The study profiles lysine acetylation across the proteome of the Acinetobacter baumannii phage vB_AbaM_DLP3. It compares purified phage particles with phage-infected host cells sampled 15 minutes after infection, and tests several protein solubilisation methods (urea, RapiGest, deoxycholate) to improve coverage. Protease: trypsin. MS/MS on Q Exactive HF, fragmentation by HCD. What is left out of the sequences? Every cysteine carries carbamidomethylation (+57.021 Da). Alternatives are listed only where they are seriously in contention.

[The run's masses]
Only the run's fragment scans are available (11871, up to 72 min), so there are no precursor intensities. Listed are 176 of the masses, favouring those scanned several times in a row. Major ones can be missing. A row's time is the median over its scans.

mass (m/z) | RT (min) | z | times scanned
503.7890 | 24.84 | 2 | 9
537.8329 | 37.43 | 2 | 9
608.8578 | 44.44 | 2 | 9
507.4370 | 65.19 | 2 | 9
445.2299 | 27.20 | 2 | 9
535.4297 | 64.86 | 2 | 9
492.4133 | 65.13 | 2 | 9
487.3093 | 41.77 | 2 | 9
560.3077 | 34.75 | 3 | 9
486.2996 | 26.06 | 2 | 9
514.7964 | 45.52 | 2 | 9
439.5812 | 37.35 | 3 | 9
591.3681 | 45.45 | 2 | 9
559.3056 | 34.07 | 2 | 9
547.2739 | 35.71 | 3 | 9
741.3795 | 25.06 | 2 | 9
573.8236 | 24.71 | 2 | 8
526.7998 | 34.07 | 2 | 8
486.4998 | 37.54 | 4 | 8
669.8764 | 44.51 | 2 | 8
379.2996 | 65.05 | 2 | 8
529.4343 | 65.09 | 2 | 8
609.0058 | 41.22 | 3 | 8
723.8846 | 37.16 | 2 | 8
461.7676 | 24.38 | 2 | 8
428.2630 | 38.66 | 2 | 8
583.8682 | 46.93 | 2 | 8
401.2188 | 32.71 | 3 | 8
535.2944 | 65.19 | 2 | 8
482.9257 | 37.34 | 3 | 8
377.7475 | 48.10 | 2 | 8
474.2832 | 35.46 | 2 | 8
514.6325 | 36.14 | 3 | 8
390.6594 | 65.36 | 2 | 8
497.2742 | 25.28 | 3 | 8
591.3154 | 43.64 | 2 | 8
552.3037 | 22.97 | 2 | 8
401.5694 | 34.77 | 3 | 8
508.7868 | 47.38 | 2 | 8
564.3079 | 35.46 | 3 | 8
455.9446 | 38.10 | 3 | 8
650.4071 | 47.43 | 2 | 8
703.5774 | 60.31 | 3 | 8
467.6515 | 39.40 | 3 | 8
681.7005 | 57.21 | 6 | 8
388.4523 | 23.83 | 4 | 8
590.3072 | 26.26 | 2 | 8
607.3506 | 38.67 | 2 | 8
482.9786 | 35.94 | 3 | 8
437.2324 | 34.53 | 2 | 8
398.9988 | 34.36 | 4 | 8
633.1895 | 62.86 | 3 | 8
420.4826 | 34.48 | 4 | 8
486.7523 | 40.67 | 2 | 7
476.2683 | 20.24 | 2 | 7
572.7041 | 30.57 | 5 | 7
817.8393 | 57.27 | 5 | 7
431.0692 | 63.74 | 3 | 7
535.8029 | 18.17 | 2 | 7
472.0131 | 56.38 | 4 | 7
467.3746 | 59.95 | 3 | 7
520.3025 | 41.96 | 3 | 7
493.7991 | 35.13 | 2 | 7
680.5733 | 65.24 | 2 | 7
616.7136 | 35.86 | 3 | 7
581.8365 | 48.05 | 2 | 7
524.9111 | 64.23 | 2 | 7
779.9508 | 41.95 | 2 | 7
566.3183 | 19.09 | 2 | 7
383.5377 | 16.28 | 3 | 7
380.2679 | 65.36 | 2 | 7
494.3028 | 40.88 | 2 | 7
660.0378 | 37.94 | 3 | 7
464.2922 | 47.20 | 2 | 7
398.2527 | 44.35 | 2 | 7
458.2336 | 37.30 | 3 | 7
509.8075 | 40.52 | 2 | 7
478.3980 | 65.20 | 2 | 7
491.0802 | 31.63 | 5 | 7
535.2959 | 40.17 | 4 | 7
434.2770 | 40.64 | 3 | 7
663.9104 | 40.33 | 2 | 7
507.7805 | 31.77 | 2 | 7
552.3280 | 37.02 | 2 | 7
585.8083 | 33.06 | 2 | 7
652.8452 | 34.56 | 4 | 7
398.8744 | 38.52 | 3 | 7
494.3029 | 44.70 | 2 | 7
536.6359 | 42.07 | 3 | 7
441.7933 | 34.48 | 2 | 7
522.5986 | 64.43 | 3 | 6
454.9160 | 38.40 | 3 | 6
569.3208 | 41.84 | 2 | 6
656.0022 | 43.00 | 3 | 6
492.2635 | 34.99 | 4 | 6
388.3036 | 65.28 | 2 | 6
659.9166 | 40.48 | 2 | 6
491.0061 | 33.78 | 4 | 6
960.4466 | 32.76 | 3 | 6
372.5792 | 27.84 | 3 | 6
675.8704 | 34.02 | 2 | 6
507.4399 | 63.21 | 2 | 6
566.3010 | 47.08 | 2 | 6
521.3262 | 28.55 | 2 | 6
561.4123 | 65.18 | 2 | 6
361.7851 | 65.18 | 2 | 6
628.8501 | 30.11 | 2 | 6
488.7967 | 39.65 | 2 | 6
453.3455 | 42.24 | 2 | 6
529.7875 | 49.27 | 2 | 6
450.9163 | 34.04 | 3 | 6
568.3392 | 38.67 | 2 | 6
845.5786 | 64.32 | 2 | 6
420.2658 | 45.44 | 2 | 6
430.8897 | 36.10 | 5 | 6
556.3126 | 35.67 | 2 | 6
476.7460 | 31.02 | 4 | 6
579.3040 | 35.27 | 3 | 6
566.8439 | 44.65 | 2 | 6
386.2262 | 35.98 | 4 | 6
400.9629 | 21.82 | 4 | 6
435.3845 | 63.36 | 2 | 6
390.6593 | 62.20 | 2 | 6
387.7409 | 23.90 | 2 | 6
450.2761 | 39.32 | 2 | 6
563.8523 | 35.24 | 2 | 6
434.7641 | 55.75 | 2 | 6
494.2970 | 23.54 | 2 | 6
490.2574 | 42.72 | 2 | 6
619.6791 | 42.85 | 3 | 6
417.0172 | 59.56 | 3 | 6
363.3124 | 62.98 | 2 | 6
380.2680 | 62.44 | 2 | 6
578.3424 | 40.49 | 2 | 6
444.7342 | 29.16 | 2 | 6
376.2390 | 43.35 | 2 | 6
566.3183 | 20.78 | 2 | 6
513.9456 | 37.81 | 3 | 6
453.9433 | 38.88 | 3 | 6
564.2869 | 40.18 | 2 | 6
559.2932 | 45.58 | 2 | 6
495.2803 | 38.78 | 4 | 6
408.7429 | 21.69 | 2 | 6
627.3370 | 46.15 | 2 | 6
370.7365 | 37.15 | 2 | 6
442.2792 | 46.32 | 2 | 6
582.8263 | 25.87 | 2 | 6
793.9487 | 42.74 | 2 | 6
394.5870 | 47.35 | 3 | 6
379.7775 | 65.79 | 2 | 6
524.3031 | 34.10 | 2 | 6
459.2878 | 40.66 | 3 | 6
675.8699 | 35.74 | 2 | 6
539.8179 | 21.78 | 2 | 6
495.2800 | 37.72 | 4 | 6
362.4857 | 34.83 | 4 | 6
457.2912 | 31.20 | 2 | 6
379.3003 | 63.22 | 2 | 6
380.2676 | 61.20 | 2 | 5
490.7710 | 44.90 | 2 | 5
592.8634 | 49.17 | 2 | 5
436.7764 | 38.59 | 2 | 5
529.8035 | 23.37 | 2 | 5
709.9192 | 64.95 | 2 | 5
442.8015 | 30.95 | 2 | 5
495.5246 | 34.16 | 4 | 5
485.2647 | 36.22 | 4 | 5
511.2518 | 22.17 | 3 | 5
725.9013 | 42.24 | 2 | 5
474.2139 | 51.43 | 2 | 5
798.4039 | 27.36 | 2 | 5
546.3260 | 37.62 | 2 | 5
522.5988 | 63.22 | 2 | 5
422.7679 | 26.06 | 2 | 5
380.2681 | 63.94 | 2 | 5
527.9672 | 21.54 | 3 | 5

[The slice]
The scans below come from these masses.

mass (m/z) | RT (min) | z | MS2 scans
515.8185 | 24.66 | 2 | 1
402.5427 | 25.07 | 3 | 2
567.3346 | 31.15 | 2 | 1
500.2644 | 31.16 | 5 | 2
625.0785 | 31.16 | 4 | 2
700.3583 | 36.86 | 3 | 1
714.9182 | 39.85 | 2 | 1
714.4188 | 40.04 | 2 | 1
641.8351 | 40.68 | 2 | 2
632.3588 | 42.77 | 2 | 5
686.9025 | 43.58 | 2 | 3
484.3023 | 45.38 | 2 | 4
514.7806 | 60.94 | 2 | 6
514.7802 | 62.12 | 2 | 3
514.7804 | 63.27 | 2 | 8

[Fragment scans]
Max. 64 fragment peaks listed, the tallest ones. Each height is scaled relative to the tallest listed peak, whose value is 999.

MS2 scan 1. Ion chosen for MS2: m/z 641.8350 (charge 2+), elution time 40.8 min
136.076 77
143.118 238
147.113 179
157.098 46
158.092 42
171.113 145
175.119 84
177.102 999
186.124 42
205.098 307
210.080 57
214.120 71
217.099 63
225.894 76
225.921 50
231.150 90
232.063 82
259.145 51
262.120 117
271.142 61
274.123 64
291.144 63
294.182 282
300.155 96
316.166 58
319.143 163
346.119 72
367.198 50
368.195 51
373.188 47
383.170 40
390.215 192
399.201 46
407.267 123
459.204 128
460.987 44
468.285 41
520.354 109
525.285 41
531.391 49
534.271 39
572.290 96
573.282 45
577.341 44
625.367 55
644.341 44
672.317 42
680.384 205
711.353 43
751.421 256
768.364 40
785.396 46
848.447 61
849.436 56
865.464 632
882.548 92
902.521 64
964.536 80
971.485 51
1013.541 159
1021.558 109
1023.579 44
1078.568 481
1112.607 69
Call: GFGGVNACLIFK, 99%
Interpreted peaks:
- 147.113: y(1)
- 157.098: internal-GV
- 177.102: a(2)
- 186.124: internal-VN-CO
- 205.098: b(2)
- 214.120: internal-VN
- 262.120: b(3)
- 271.142: internal-GVN
- 274.123: internal-CL
- 294.182: y(2)
- 319.143: b(4)
- 346.119: internal-NAC
- 407.267: y(3)
- 459.204: internal-NACL
- 520.354: y(4)
- 680.384: y(5)
- 751.421: y(6)
- 848.447: y(7)-NH3
- 865.464: y(7)
- 964.536: y(8)
- 971.485: b(10)-H2O
- 1021.558: y(9)
- 1078.568: y(10)

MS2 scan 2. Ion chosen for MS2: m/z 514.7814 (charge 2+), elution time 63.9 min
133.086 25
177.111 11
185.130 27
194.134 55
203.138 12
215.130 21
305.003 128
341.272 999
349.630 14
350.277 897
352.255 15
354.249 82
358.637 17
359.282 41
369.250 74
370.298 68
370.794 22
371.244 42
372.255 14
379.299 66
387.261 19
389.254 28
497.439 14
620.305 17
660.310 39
Call: unidentified

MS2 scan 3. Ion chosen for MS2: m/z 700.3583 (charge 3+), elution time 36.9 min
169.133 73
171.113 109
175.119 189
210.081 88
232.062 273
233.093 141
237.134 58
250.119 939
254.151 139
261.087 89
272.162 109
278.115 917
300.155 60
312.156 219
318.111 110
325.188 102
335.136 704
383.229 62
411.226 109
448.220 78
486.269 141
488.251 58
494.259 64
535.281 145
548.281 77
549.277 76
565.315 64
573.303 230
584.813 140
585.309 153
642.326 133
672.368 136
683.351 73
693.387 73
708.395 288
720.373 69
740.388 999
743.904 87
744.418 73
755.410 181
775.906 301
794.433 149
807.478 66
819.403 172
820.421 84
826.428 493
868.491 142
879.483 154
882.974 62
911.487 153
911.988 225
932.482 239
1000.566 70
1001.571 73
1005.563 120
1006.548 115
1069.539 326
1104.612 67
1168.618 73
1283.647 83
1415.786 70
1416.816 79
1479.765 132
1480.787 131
Call: NYGITAPVDVHLM[Oxidation]VSPVDR, 99%
Interpreted peaks:
- 171.113: internal-GI
- 175.119: y(1)
- 237.134: internal-VH
- 250.119: a(2)
- 254.151: internal-GIT-H2O
- 261.087: b(2)-NH3
- 272.162: internal-GIT
- 278.115: b(2)
- 312.156: internal-PVD
- 318.111: b(3)-NH3
- 335.136: b(3)
- 383.229: internal-ITAP
- 411.226: internal-PVDV
- 448.220: b(4)
- 486.269: y(4)
- 535.281: y(9)^2+
- 548.281: internal-PVDVH
- 573.303: y(5)
- 584.813: y(10)^2+
- 642.326: y(11)^2+
- 672.368: y(6)
- 683.351: y(12)-NH3^2+
- 740.388: y(13)^2+
- 743.904: y(14)-CH4SO^2+
- 755.410: y(7)-CH4SO
- 775.906: y(14)^2+
- 794.433: y(15)-CH4SO^2+
- 819.403: y(7)
- 826.428: y(15)^2+
- 868.491: y(8)-CH4SO
- 879.483: y(17)-CH4SO^2+
- 882.974: y(16)^2+
- 911.487: y(17)^2+
- 911.988: y(17)^2+ M+1
- 932.482: y(8)
- 1069.539: y(9)
- 1104.612: y(10)-CH4SO
- 1168.618: y(10)
- 1283.647: y(11)
- 1479.765: y(13)

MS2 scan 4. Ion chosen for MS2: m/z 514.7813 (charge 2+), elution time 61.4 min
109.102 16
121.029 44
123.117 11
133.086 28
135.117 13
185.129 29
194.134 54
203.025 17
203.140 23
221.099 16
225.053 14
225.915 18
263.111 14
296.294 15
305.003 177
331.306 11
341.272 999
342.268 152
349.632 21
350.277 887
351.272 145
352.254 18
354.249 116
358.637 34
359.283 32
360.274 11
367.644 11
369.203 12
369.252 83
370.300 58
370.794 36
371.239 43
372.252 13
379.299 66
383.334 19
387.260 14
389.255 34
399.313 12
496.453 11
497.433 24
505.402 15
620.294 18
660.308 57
Call: no reliable match

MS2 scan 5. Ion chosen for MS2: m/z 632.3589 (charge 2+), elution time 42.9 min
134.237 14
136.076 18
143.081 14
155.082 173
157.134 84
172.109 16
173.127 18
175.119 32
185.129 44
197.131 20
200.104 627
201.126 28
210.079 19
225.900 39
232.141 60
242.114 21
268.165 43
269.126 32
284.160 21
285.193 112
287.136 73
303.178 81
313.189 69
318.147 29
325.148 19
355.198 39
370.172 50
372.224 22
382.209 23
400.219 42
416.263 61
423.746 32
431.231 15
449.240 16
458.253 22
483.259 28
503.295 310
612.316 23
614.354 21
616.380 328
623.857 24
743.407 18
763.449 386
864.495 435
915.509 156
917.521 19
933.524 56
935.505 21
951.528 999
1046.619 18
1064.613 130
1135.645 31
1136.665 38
Call: GAALSTFISLAGR, 99%
Interpreted peaks:
- 143.081: internal-AA
- 157.134: internal-AL-CO
- 172.109: a(3)
- 175.119: y(1)
- 185.129: internal-AL
- 200.104: b(3)
- 232.141: y(2)
- 285.193: a(4)
- 303.178: y(3)
- 313.189: b(4)
- 372.224: a(5)
- 382.209: b(5)-H2O
- 400.219: b(5)
- 416.263: y(4)
- 423.746: y(8)-H2O^2+
- 449.240: internal-LSTF
- 483.259: b(6)-H2O
- 503.295: y(5)
- 616.380: y(6)
- 743.407: b(8)-H2O
- 763.449: y(7)
- 864.495: y(8)
- 933.524: y(9)-H2O
- 951.528: y(9)
- 1064.613: y(10)
- 1135.645: y(11)

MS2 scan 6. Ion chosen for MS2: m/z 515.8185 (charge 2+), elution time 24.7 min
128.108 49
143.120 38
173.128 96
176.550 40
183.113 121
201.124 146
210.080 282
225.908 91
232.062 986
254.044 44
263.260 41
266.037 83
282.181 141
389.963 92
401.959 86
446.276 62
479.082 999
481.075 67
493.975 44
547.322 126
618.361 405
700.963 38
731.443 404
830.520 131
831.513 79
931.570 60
Call: VTVIATGLTR, 99%
Interpreted peaks:
- 173.128: a(2)
- 183.113: b(2)-H2O
- 201.124: b(2)
- 282.181: b(3)-H2O
- 446.276: y(4)
- 547.322: y(5)
- 618.361: y(6)
- 731.443: y(7)
- 830.520: y(8)
- 931.570: y(9)

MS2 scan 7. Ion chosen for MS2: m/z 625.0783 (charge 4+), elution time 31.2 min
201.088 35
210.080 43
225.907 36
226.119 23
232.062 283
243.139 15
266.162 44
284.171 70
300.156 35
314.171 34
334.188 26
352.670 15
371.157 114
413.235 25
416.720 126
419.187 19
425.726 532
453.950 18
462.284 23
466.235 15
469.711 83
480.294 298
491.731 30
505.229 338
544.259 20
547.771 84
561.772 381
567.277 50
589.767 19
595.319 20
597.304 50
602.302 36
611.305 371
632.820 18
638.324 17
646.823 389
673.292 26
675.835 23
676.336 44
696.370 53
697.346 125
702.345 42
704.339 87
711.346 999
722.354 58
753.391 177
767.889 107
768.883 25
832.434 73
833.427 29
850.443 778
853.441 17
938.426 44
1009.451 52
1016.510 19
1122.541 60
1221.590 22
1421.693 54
Call: ATAYHEAGHAIVAEILPGTDPVHK, 99%
Interpreted peaks:
- 201.088: internal-EA
- 226.119: b(3)-H2O
- 266.162: y(2)-H2O
- 284.171: y(2)
- 300.156: internal-VAE
- 314.171: internal-AEI
- 334.188: internal-PVH
- 371.157: internal-PGTD
- 416.720: y(8)-H2O^2+
- 425.726: y(8)^2+
- 462.284: y(4)-H2O
- 469.711: b(9)^2+
- 480.294: y(4)
- 505.229: b(10)^2+
- 561.772: b(11)^2+
- 567.277: internal-PGTDPV
- 595.319: y(5)
- 602.302: b(12)-H2O^2+
- 611.305: b(12)^2+
- 646.823: b(13)^2+
- 673.292: b(6)
- 696.370: y(6)
- 702.345: b(14)-H2O^2+
- 711.346: b(14)^2+
- 753.391: y(7)
- 767.889: b(15)^2+
- 832.434: y(8)-H2O
- 850.443: y(8)
- 1009.451: b(10)
- 1122.541: b(11)
- 1421.693: b(14)

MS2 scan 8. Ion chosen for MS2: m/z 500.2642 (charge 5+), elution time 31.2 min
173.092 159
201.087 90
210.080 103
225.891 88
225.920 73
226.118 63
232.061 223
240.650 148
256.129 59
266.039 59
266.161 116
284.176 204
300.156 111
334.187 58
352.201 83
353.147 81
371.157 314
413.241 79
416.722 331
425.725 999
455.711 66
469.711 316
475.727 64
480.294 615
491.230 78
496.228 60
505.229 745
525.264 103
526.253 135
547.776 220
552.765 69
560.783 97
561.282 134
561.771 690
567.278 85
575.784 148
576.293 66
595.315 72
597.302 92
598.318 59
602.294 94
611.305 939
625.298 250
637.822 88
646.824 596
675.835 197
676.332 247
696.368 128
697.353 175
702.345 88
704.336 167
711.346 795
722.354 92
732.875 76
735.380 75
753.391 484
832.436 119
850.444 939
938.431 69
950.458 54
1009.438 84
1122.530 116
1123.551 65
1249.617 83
The same neutral mass as scan 7, at another charge and at about the same time. The peaks in common include that scan's b(14)^2+, y(2), y(4), y(5), y(6), y(7), y(8) and y(8)^2+.
Call: ATAYHEAGHAIVAEILPGTDPVHK, 99%
Interpreted peaks:
- 173.092: b(2)
- 201.087: internal-EA
- 226.118: b(3)-H2O
- 240.650: y(4)^2+
- 256.129: internal-PGT
- 266.161: y(2)-H2O
- 284.176: y(2)
- 300.156: internal-VAE
- 334.187: internal-PVH
- 371.157: internal-PGTD
- 413.241: internal-IVAE
- 416.722: y(8)-H2O^2+
- 425.725: y(8)^2+
- 469.711: b(9)^2+
- 480.294: y(4)
- 496.228: b(10)-H2O^2+
- 505.229: b(10)^2+
- 552.765: b(11)-H2O^2+
- 561.771: b(11)^2+
- 567.278: internal-PGTDPV
- 595.315: y(5)
- 602.294: b(12)-H2O^2+
- 611.305: b(12)^2+
- 637.822: b(13)-H2O^2+
- 646.824: b(13)^2+
- 696.368: y(6)
- 702.345: b(14)-H2O^2+
- 711.346: b(14)^2+
- 735.380: y(7)-H2O
- 753.391: y(7)
- 832.436: y(8)-H2O
- 850.444: y(8)
- 1122.530: b(11)

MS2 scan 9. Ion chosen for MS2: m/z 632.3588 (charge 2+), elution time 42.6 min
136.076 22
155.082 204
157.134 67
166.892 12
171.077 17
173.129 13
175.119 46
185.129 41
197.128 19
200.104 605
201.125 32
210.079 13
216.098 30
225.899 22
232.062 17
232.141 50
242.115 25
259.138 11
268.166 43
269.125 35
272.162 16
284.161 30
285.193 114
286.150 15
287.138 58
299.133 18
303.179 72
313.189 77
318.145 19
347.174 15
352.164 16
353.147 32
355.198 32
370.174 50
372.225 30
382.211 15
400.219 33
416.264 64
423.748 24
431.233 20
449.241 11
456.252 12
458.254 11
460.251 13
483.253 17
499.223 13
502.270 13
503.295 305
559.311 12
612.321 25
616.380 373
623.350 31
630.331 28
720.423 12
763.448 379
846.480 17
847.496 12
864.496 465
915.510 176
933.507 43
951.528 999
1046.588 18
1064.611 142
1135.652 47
The same precursor as scan 5 and at about the same time. Recurring here: scan 5's y(4), y(5), y(6), y(7), y(8), y(9), y(10) and y(11).
Call: GAALSTFISLAGR, 99%
Interpreted peaks:
- 157.134: internal-AL-CO
- 173.129: internal-LS-CO
- 175.119: y(1)
- 185.129: internal-AL
- 200.104: b(3)
- 201.125: internal-LS
- 232.141: y(2)
- 272.162: internal-ALS
- 285.193: a(4)
- 286.150: y(3)-NH3
- 303.179: y(3)
- 313.189: b(4)
- 372.225: a(5)
- 382.211: b(5)-H2O
- 400.219: b(5)
- 416.264: y(4)
- 423.748: y(8)-H2O^2+
- 449.241: internal-LSTF
- 483.253: b(6)-H2O
- 503.295: y(5)
- 616.380: y(6)
- 623.350: precursor-H2O^2+
- 630.331: b(7)-H2O
- 763.448: y(7)
- 846.480: y(8)-H2O
- 864.496: y(8)
- 951.528: y(9)
- 1064.611: y(10)
- 1135.652: y(11)

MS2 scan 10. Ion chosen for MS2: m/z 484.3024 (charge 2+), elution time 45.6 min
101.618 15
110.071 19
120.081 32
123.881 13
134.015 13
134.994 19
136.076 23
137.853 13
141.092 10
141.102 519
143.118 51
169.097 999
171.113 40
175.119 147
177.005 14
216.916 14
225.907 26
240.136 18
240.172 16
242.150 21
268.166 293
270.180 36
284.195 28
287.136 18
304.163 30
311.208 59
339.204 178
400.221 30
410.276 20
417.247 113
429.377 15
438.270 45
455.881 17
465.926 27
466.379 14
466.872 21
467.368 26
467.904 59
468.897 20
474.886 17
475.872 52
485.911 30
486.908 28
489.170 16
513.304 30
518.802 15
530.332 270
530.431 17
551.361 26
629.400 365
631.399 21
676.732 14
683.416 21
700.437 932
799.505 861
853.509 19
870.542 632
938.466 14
Call: PAVAVLLER, 99%
Interpreted peaks:
- 141.102: a(2)
- 143.118: internal-AV-CO
- 169.097: b(2)
- 171.113: internal-AV
- 175.119: y(1)
- 240.172: a(3)
- 242.150: internal-AVA
- 268.166: b(3)
- 270.180: internal-VAV
- 284.195: internal-AVL
- 287.136: y(2)-NH3
- 304.163: y(2)
- 311.208: a(4)
- 339.204: b(4)
- 400.221: y(3)-NH3
- 410.276: a(5)
- 417.247: y(3)
- 438.270: b(5)
- 513.304: y(4)-NH3
- 530.332: y(4)
- 551.361: b(6)
- 629.400: y(5)
- 683.416: y(6)-NH3
- 700.437: y(6)
- 799.505: y(7)
- 853.509: y(8)-NH3
- 870.542: y(8)

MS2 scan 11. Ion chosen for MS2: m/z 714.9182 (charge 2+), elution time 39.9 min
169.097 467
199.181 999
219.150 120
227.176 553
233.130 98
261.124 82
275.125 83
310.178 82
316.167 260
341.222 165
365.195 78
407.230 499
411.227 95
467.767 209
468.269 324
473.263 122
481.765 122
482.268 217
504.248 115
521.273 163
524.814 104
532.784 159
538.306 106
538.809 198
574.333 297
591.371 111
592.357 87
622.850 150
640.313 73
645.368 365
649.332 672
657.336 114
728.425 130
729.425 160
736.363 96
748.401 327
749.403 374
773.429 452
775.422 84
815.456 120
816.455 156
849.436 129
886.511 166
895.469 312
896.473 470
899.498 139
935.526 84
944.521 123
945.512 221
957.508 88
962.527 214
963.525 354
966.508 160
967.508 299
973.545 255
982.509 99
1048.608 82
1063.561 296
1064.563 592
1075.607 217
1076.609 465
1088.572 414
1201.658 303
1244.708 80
Call: LLLDSLQAGASLAR as its M+1 isotope, 99%
Interpreted peaks:
- 199.181: a(2)
- 227.176: b(2)
- 574.333: y(6)
- 645.368: y(7)
- 773.429: y(8)
- 886.511: y(9)
- 973.545: y(10)
- 1088.572: y(11)
- 1201.658: y(12)

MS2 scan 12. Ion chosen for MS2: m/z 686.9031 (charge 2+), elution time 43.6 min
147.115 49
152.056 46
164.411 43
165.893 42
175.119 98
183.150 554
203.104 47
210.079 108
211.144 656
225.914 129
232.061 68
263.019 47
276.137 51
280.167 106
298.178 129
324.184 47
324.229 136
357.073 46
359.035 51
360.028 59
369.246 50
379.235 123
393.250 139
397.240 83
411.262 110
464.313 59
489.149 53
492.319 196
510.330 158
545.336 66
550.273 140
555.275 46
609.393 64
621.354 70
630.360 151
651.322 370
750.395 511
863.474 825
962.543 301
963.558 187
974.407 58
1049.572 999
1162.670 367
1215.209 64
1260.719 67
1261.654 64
Call: LPISVLVTNFNR, 99%
Interpreted peaks:
- 175.119: y(1)
- 183.150: a(2)
- 211.144: b(2)
- 280.167: internal-PIS-H2O
- 298.178: internal-PIS
- 324.229: b(3)
- 393.250: b(4)-H2O
- 411.262: b(4)
- 492.319: b(5)-H2O
- 510.330: b(5)
- 550.273: y(4)
- 621.354: y(11)-H2O^2+
- 630.360: y(11)^2+
- 651.322: y(5)
- 750.395: y(6)
- 863.474: y(7)
- 962.543: y(8)
- 1049.572: y(9)
- 1162.670: y(10)

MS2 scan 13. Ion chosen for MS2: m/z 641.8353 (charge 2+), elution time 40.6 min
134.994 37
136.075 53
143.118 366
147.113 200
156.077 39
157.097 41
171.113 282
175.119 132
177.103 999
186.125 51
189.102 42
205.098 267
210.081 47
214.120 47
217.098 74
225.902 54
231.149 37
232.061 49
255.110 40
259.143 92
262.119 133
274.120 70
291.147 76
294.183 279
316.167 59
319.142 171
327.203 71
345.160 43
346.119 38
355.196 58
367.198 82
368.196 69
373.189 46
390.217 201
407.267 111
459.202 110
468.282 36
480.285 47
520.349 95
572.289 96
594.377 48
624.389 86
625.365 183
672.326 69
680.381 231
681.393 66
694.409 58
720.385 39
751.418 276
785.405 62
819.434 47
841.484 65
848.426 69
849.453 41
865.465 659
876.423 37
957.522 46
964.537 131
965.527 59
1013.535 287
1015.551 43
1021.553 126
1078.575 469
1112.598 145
Same precursor as scan 1 and at about the same time. Recurring here: that scan's y(3), y(4), y(5), y(6), y(7), y(8), y(9) and y(10).
Call: GFGGVNACLIFK, 99%
Interpreted peaks:
- 147.113: y(1)
- 157.097: internal-GV
- 177.103: a(2)
- 186.125: internal-VN-CO
- 205.098: b(2)
- 214.120: internal-VN
- 262.119: b(3)
- 291.147: a(4)
- 294.183: y(2)
- 319.142: b(4)
- 345.160: internal-ACL
- 346.119: internal-NAC
- 407.267: y(3)
- 459.202: internal-NACL
- 520.349: y(4)
- 680.381: y(5)
- 751.418: y(6)
- 865.465: y(7)
- 964.537: y(8)
- 1021.553: y(9)
- 1078.575: y(10)

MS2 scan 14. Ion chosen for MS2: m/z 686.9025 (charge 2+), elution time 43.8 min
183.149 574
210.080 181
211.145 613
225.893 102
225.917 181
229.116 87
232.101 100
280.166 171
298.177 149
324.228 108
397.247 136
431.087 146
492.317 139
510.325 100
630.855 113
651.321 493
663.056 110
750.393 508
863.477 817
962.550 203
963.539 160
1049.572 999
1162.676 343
The same precursor as scan 12 and at about the same time. Recurring here: that scan's b(3), b(5), y(5), y(6), y(7), y(8), y(9) and y(10).
Call: LPISVLVTNFNR, 99%
Interpreted peaks:
- 183.149: a(2)
- 211.145: b(2)
- 280.166: internal-PIS-H2O
- 298.177: internal-PIS
- 324.228: b(3)
- 397.247: internal-PISV
- 492.317: b(5)-H2O
- 510.325: b(5)
- 651.321: y(5)
- 750.393: y(6)
- 863.477: y(7)
- 962.550: y(8)
- 1049.572: y(9)
- 1162.676: y(10)

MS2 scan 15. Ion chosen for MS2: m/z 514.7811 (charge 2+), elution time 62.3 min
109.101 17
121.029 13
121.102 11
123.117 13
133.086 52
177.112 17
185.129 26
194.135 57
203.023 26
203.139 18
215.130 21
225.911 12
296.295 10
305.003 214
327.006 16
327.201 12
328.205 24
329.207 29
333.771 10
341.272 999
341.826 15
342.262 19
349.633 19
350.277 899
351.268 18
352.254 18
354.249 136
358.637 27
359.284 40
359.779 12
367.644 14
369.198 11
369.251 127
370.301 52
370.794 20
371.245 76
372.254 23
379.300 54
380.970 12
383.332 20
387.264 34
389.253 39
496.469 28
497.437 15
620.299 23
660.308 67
Call: not identified

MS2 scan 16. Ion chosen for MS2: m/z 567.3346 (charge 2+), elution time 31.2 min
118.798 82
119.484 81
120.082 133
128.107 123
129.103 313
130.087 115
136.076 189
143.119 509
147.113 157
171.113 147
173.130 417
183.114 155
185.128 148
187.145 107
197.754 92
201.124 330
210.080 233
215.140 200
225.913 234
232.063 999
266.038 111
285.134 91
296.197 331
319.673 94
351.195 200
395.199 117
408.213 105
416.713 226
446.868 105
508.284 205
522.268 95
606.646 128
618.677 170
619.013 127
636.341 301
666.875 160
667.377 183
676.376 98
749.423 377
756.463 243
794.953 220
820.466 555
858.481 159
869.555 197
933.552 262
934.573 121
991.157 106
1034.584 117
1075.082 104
Call: VTLALQLM[Oxidation]TK, 99%
Interpreted peaks:
- 129.103: y(1)-H2O
- 130.087: y(1)-NH3
- 147.113: y(1)
- 173.130: a(2)
- 183.114: b(2)-H2O
- 201.124: b(2)
- 296.197: b(3)-H2O
- 395.199: y(3)
- 508.284: y(4)
- 636.341: y(5)
- 749.423: y(6)
- 756.463: y(7)-CH4SO
- 820.466: y(7)
- 869.555: y(8)-CH4SO
- 933.552: y(8)
- 1034.584: y(9)

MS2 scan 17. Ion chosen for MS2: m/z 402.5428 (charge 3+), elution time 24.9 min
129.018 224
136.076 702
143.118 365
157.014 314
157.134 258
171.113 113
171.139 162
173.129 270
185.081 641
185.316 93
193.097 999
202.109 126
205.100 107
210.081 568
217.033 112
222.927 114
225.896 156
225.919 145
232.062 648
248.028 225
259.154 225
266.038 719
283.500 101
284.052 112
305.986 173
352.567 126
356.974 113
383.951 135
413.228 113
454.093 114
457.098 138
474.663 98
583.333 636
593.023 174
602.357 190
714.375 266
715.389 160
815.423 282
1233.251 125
Call: GYGLTMGLHTR, 80%; else none of these, 20%
Interpreted peaks:
- 136.076: imm. Y
- 193.097: a(2)
- 413.228: y(3)
- 583.333: y(5)
- 714.375: y(6)
- 815.423: y(7)

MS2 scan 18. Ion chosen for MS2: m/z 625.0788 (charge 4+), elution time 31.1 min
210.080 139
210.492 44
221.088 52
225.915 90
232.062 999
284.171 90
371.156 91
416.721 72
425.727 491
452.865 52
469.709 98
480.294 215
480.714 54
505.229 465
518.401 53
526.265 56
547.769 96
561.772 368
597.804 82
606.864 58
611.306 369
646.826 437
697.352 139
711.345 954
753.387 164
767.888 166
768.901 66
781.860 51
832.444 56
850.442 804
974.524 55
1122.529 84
The same neutral mass as scan 8, at another charge and at about the same time. The peaks in common include that scan's b(12)^2+, b(13)^2+, b(14)^2+, y(2), y(4), y(7), y(8) and y(8)^2+.
Call: ATAYHEAGHAIVAEILPGTDPVHK, 90%
Interpreted peaks:
- 284.171: y(2)
- 371.156: internal-PGTD
- 416.721: y(8)-H2O^2+
- 425.727: y(8)^2+
- 469.709: b(9)^2+
- 480.294: y(4)
- 505.229: b(10)^2+
- 561.772: b(11)^2+
- 611.306: b(12)^2+
- 646.826: b(13)^2+
- 711.345: b(14)^2+
- 753.387: y(7)
- 767.888: b(15)^2+
- 850.442: y(8)
- 1122.529: b(11)

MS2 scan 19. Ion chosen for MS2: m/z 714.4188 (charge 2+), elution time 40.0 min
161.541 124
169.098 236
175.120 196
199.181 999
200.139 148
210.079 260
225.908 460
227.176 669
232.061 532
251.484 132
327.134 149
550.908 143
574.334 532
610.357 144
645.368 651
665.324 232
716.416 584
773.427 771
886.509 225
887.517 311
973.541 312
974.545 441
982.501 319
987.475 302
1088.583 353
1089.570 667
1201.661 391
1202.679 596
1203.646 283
Call: LLLDSLQAGASLAR, 99%
Interpreted peaks:
- 175.120: y(1)
- 199.181: a(2)
- 227.176: b(2)
- 574.334: y(6)
- 645.368: y(7)
- 773.427: y(8)
- 886.509: y(9)
- 973.541: y(10)
- 1088.583: y(11)
- 1201.661: y(12)

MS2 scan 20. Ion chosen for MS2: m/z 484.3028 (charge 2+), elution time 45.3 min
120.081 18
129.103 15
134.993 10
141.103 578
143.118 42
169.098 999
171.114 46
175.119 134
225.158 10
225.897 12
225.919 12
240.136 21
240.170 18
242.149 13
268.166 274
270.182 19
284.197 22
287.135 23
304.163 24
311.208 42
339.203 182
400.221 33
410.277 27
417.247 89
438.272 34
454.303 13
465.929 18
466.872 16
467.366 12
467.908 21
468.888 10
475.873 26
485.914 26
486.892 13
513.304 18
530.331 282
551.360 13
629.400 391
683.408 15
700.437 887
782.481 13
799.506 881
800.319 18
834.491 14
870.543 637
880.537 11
The same precursor as scan 10 and at about the same time. Shared peaks include that scan's y(1), y(2), y(3), y(4), y(5), y(6), y(7) and y(8).
Call: PAVAVLLER, 99%
Interpreted peaks:
- 141.103: a(2)
- 143.118: internal-AV-CO
- 169.098: b(2)
- 171.114: internal-AV
- 175.119: y(1)
- 240.170: a(3)
- 242.149: internal-AVA
- 268.166: b(3)
- 270.182: internal-VAV
- 284.197: internal-AVL
- 287.135: y(2)-NH3
- 304.163: y(2)
- 311.208: a(4)
- 339.203: b(4)
- 400.221: y(3)-NH3
- 410.277: a(5)
- 417.247: y(3)
- 438.272: b(5)
- 513.304: y(4)-NH3
- 530.331: y(4)
- 551.360: b(6)
- 629.400: y(5)
- 683.408: y(6)-NH3
- 700.437: y(6)
- 782.481: y(7)-NH3
- 799.506: y(7)
- 870.543: y(8)

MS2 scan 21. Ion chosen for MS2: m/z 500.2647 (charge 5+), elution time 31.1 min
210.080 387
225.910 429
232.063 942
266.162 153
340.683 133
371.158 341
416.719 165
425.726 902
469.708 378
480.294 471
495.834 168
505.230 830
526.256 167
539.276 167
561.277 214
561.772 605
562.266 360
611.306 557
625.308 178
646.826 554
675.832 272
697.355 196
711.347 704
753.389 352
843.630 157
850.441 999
Same neutral mass as scan 18, at another charge and at about the same time. The peaks in common include scan 18's b(11)^2+, b(12)^2+, b(13)^2+, b(14)^2+, y(4), y(7), y(8) and y(8)^2+.
Call: ATAYHEAGHAIVAEILPGTDPVHK, 90%
Interpreted peaks:
- 266.162: y(2)-H2O
- 371.158: internal-PGTD
- 416.719: y(8)-H2O^2+
- 425.726: y(8)^2+
- 469.708: b(9)^2+
- 480.294: y(4)
- 505.230: b(10)^2+
- 561.772: b(11)^2+
- 611.306: b(12)^2+
- 646.826: b(13)^2+
- 711.347: b(14)^2+
- 753.389: y(7)
- 850.441: y(8)

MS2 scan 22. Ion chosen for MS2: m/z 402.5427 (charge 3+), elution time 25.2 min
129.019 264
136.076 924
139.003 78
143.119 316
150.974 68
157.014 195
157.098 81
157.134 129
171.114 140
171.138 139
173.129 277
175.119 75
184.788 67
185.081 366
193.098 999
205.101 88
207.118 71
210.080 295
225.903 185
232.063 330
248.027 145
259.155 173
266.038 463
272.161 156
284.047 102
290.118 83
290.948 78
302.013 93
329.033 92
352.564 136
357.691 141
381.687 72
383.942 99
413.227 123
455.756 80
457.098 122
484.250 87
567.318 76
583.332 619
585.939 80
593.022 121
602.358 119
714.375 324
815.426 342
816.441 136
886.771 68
Call: GYGLTMGLHTR, 85%; else none of these, 15%
Interpreted peaks:
- 136.076: imm. Y
- 143.119: internal-GL-CO
- 171.114: internal-GL
- 175.119: y(1)
- 193.098: a(2)
- 207.118: y(3)^2+
- 272.161: internal-GLT
- 290.118: internal-TMG
- 357.691: y(6)^2+
- 413.227: y(3)
- 455.756: y(8)-H2O^2+
- 583.332: y(5)
- 714.375: y(6)
- 815.426: y(7)

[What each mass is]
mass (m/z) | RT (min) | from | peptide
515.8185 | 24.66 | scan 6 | VTVIATGLTR
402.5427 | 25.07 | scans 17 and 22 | GYGLTMGLHTR
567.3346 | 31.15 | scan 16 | VTLALQLM[Oxidation]TK
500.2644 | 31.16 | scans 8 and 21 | ATAYHEAGHAIVAEILPGTDPVHK
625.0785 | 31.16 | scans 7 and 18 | ATAYHEAGHAIVAEILPGTDPVHK
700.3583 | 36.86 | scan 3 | NYGITAPVDVHLM[Oxidation]VSPVDR
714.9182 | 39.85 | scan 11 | LLLDSLQAGASLAR as its M+1 isotope
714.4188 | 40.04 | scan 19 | LLLDSLQAGASLAR
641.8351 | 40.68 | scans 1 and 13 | GFGGVNACLIFK
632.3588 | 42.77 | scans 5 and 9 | GAALSTFISLAGR
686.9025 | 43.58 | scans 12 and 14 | LPISVLVTNFNR
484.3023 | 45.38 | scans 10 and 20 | PAVAVLLER
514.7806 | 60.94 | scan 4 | no label
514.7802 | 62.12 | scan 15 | no label
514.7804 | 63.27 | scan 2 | no label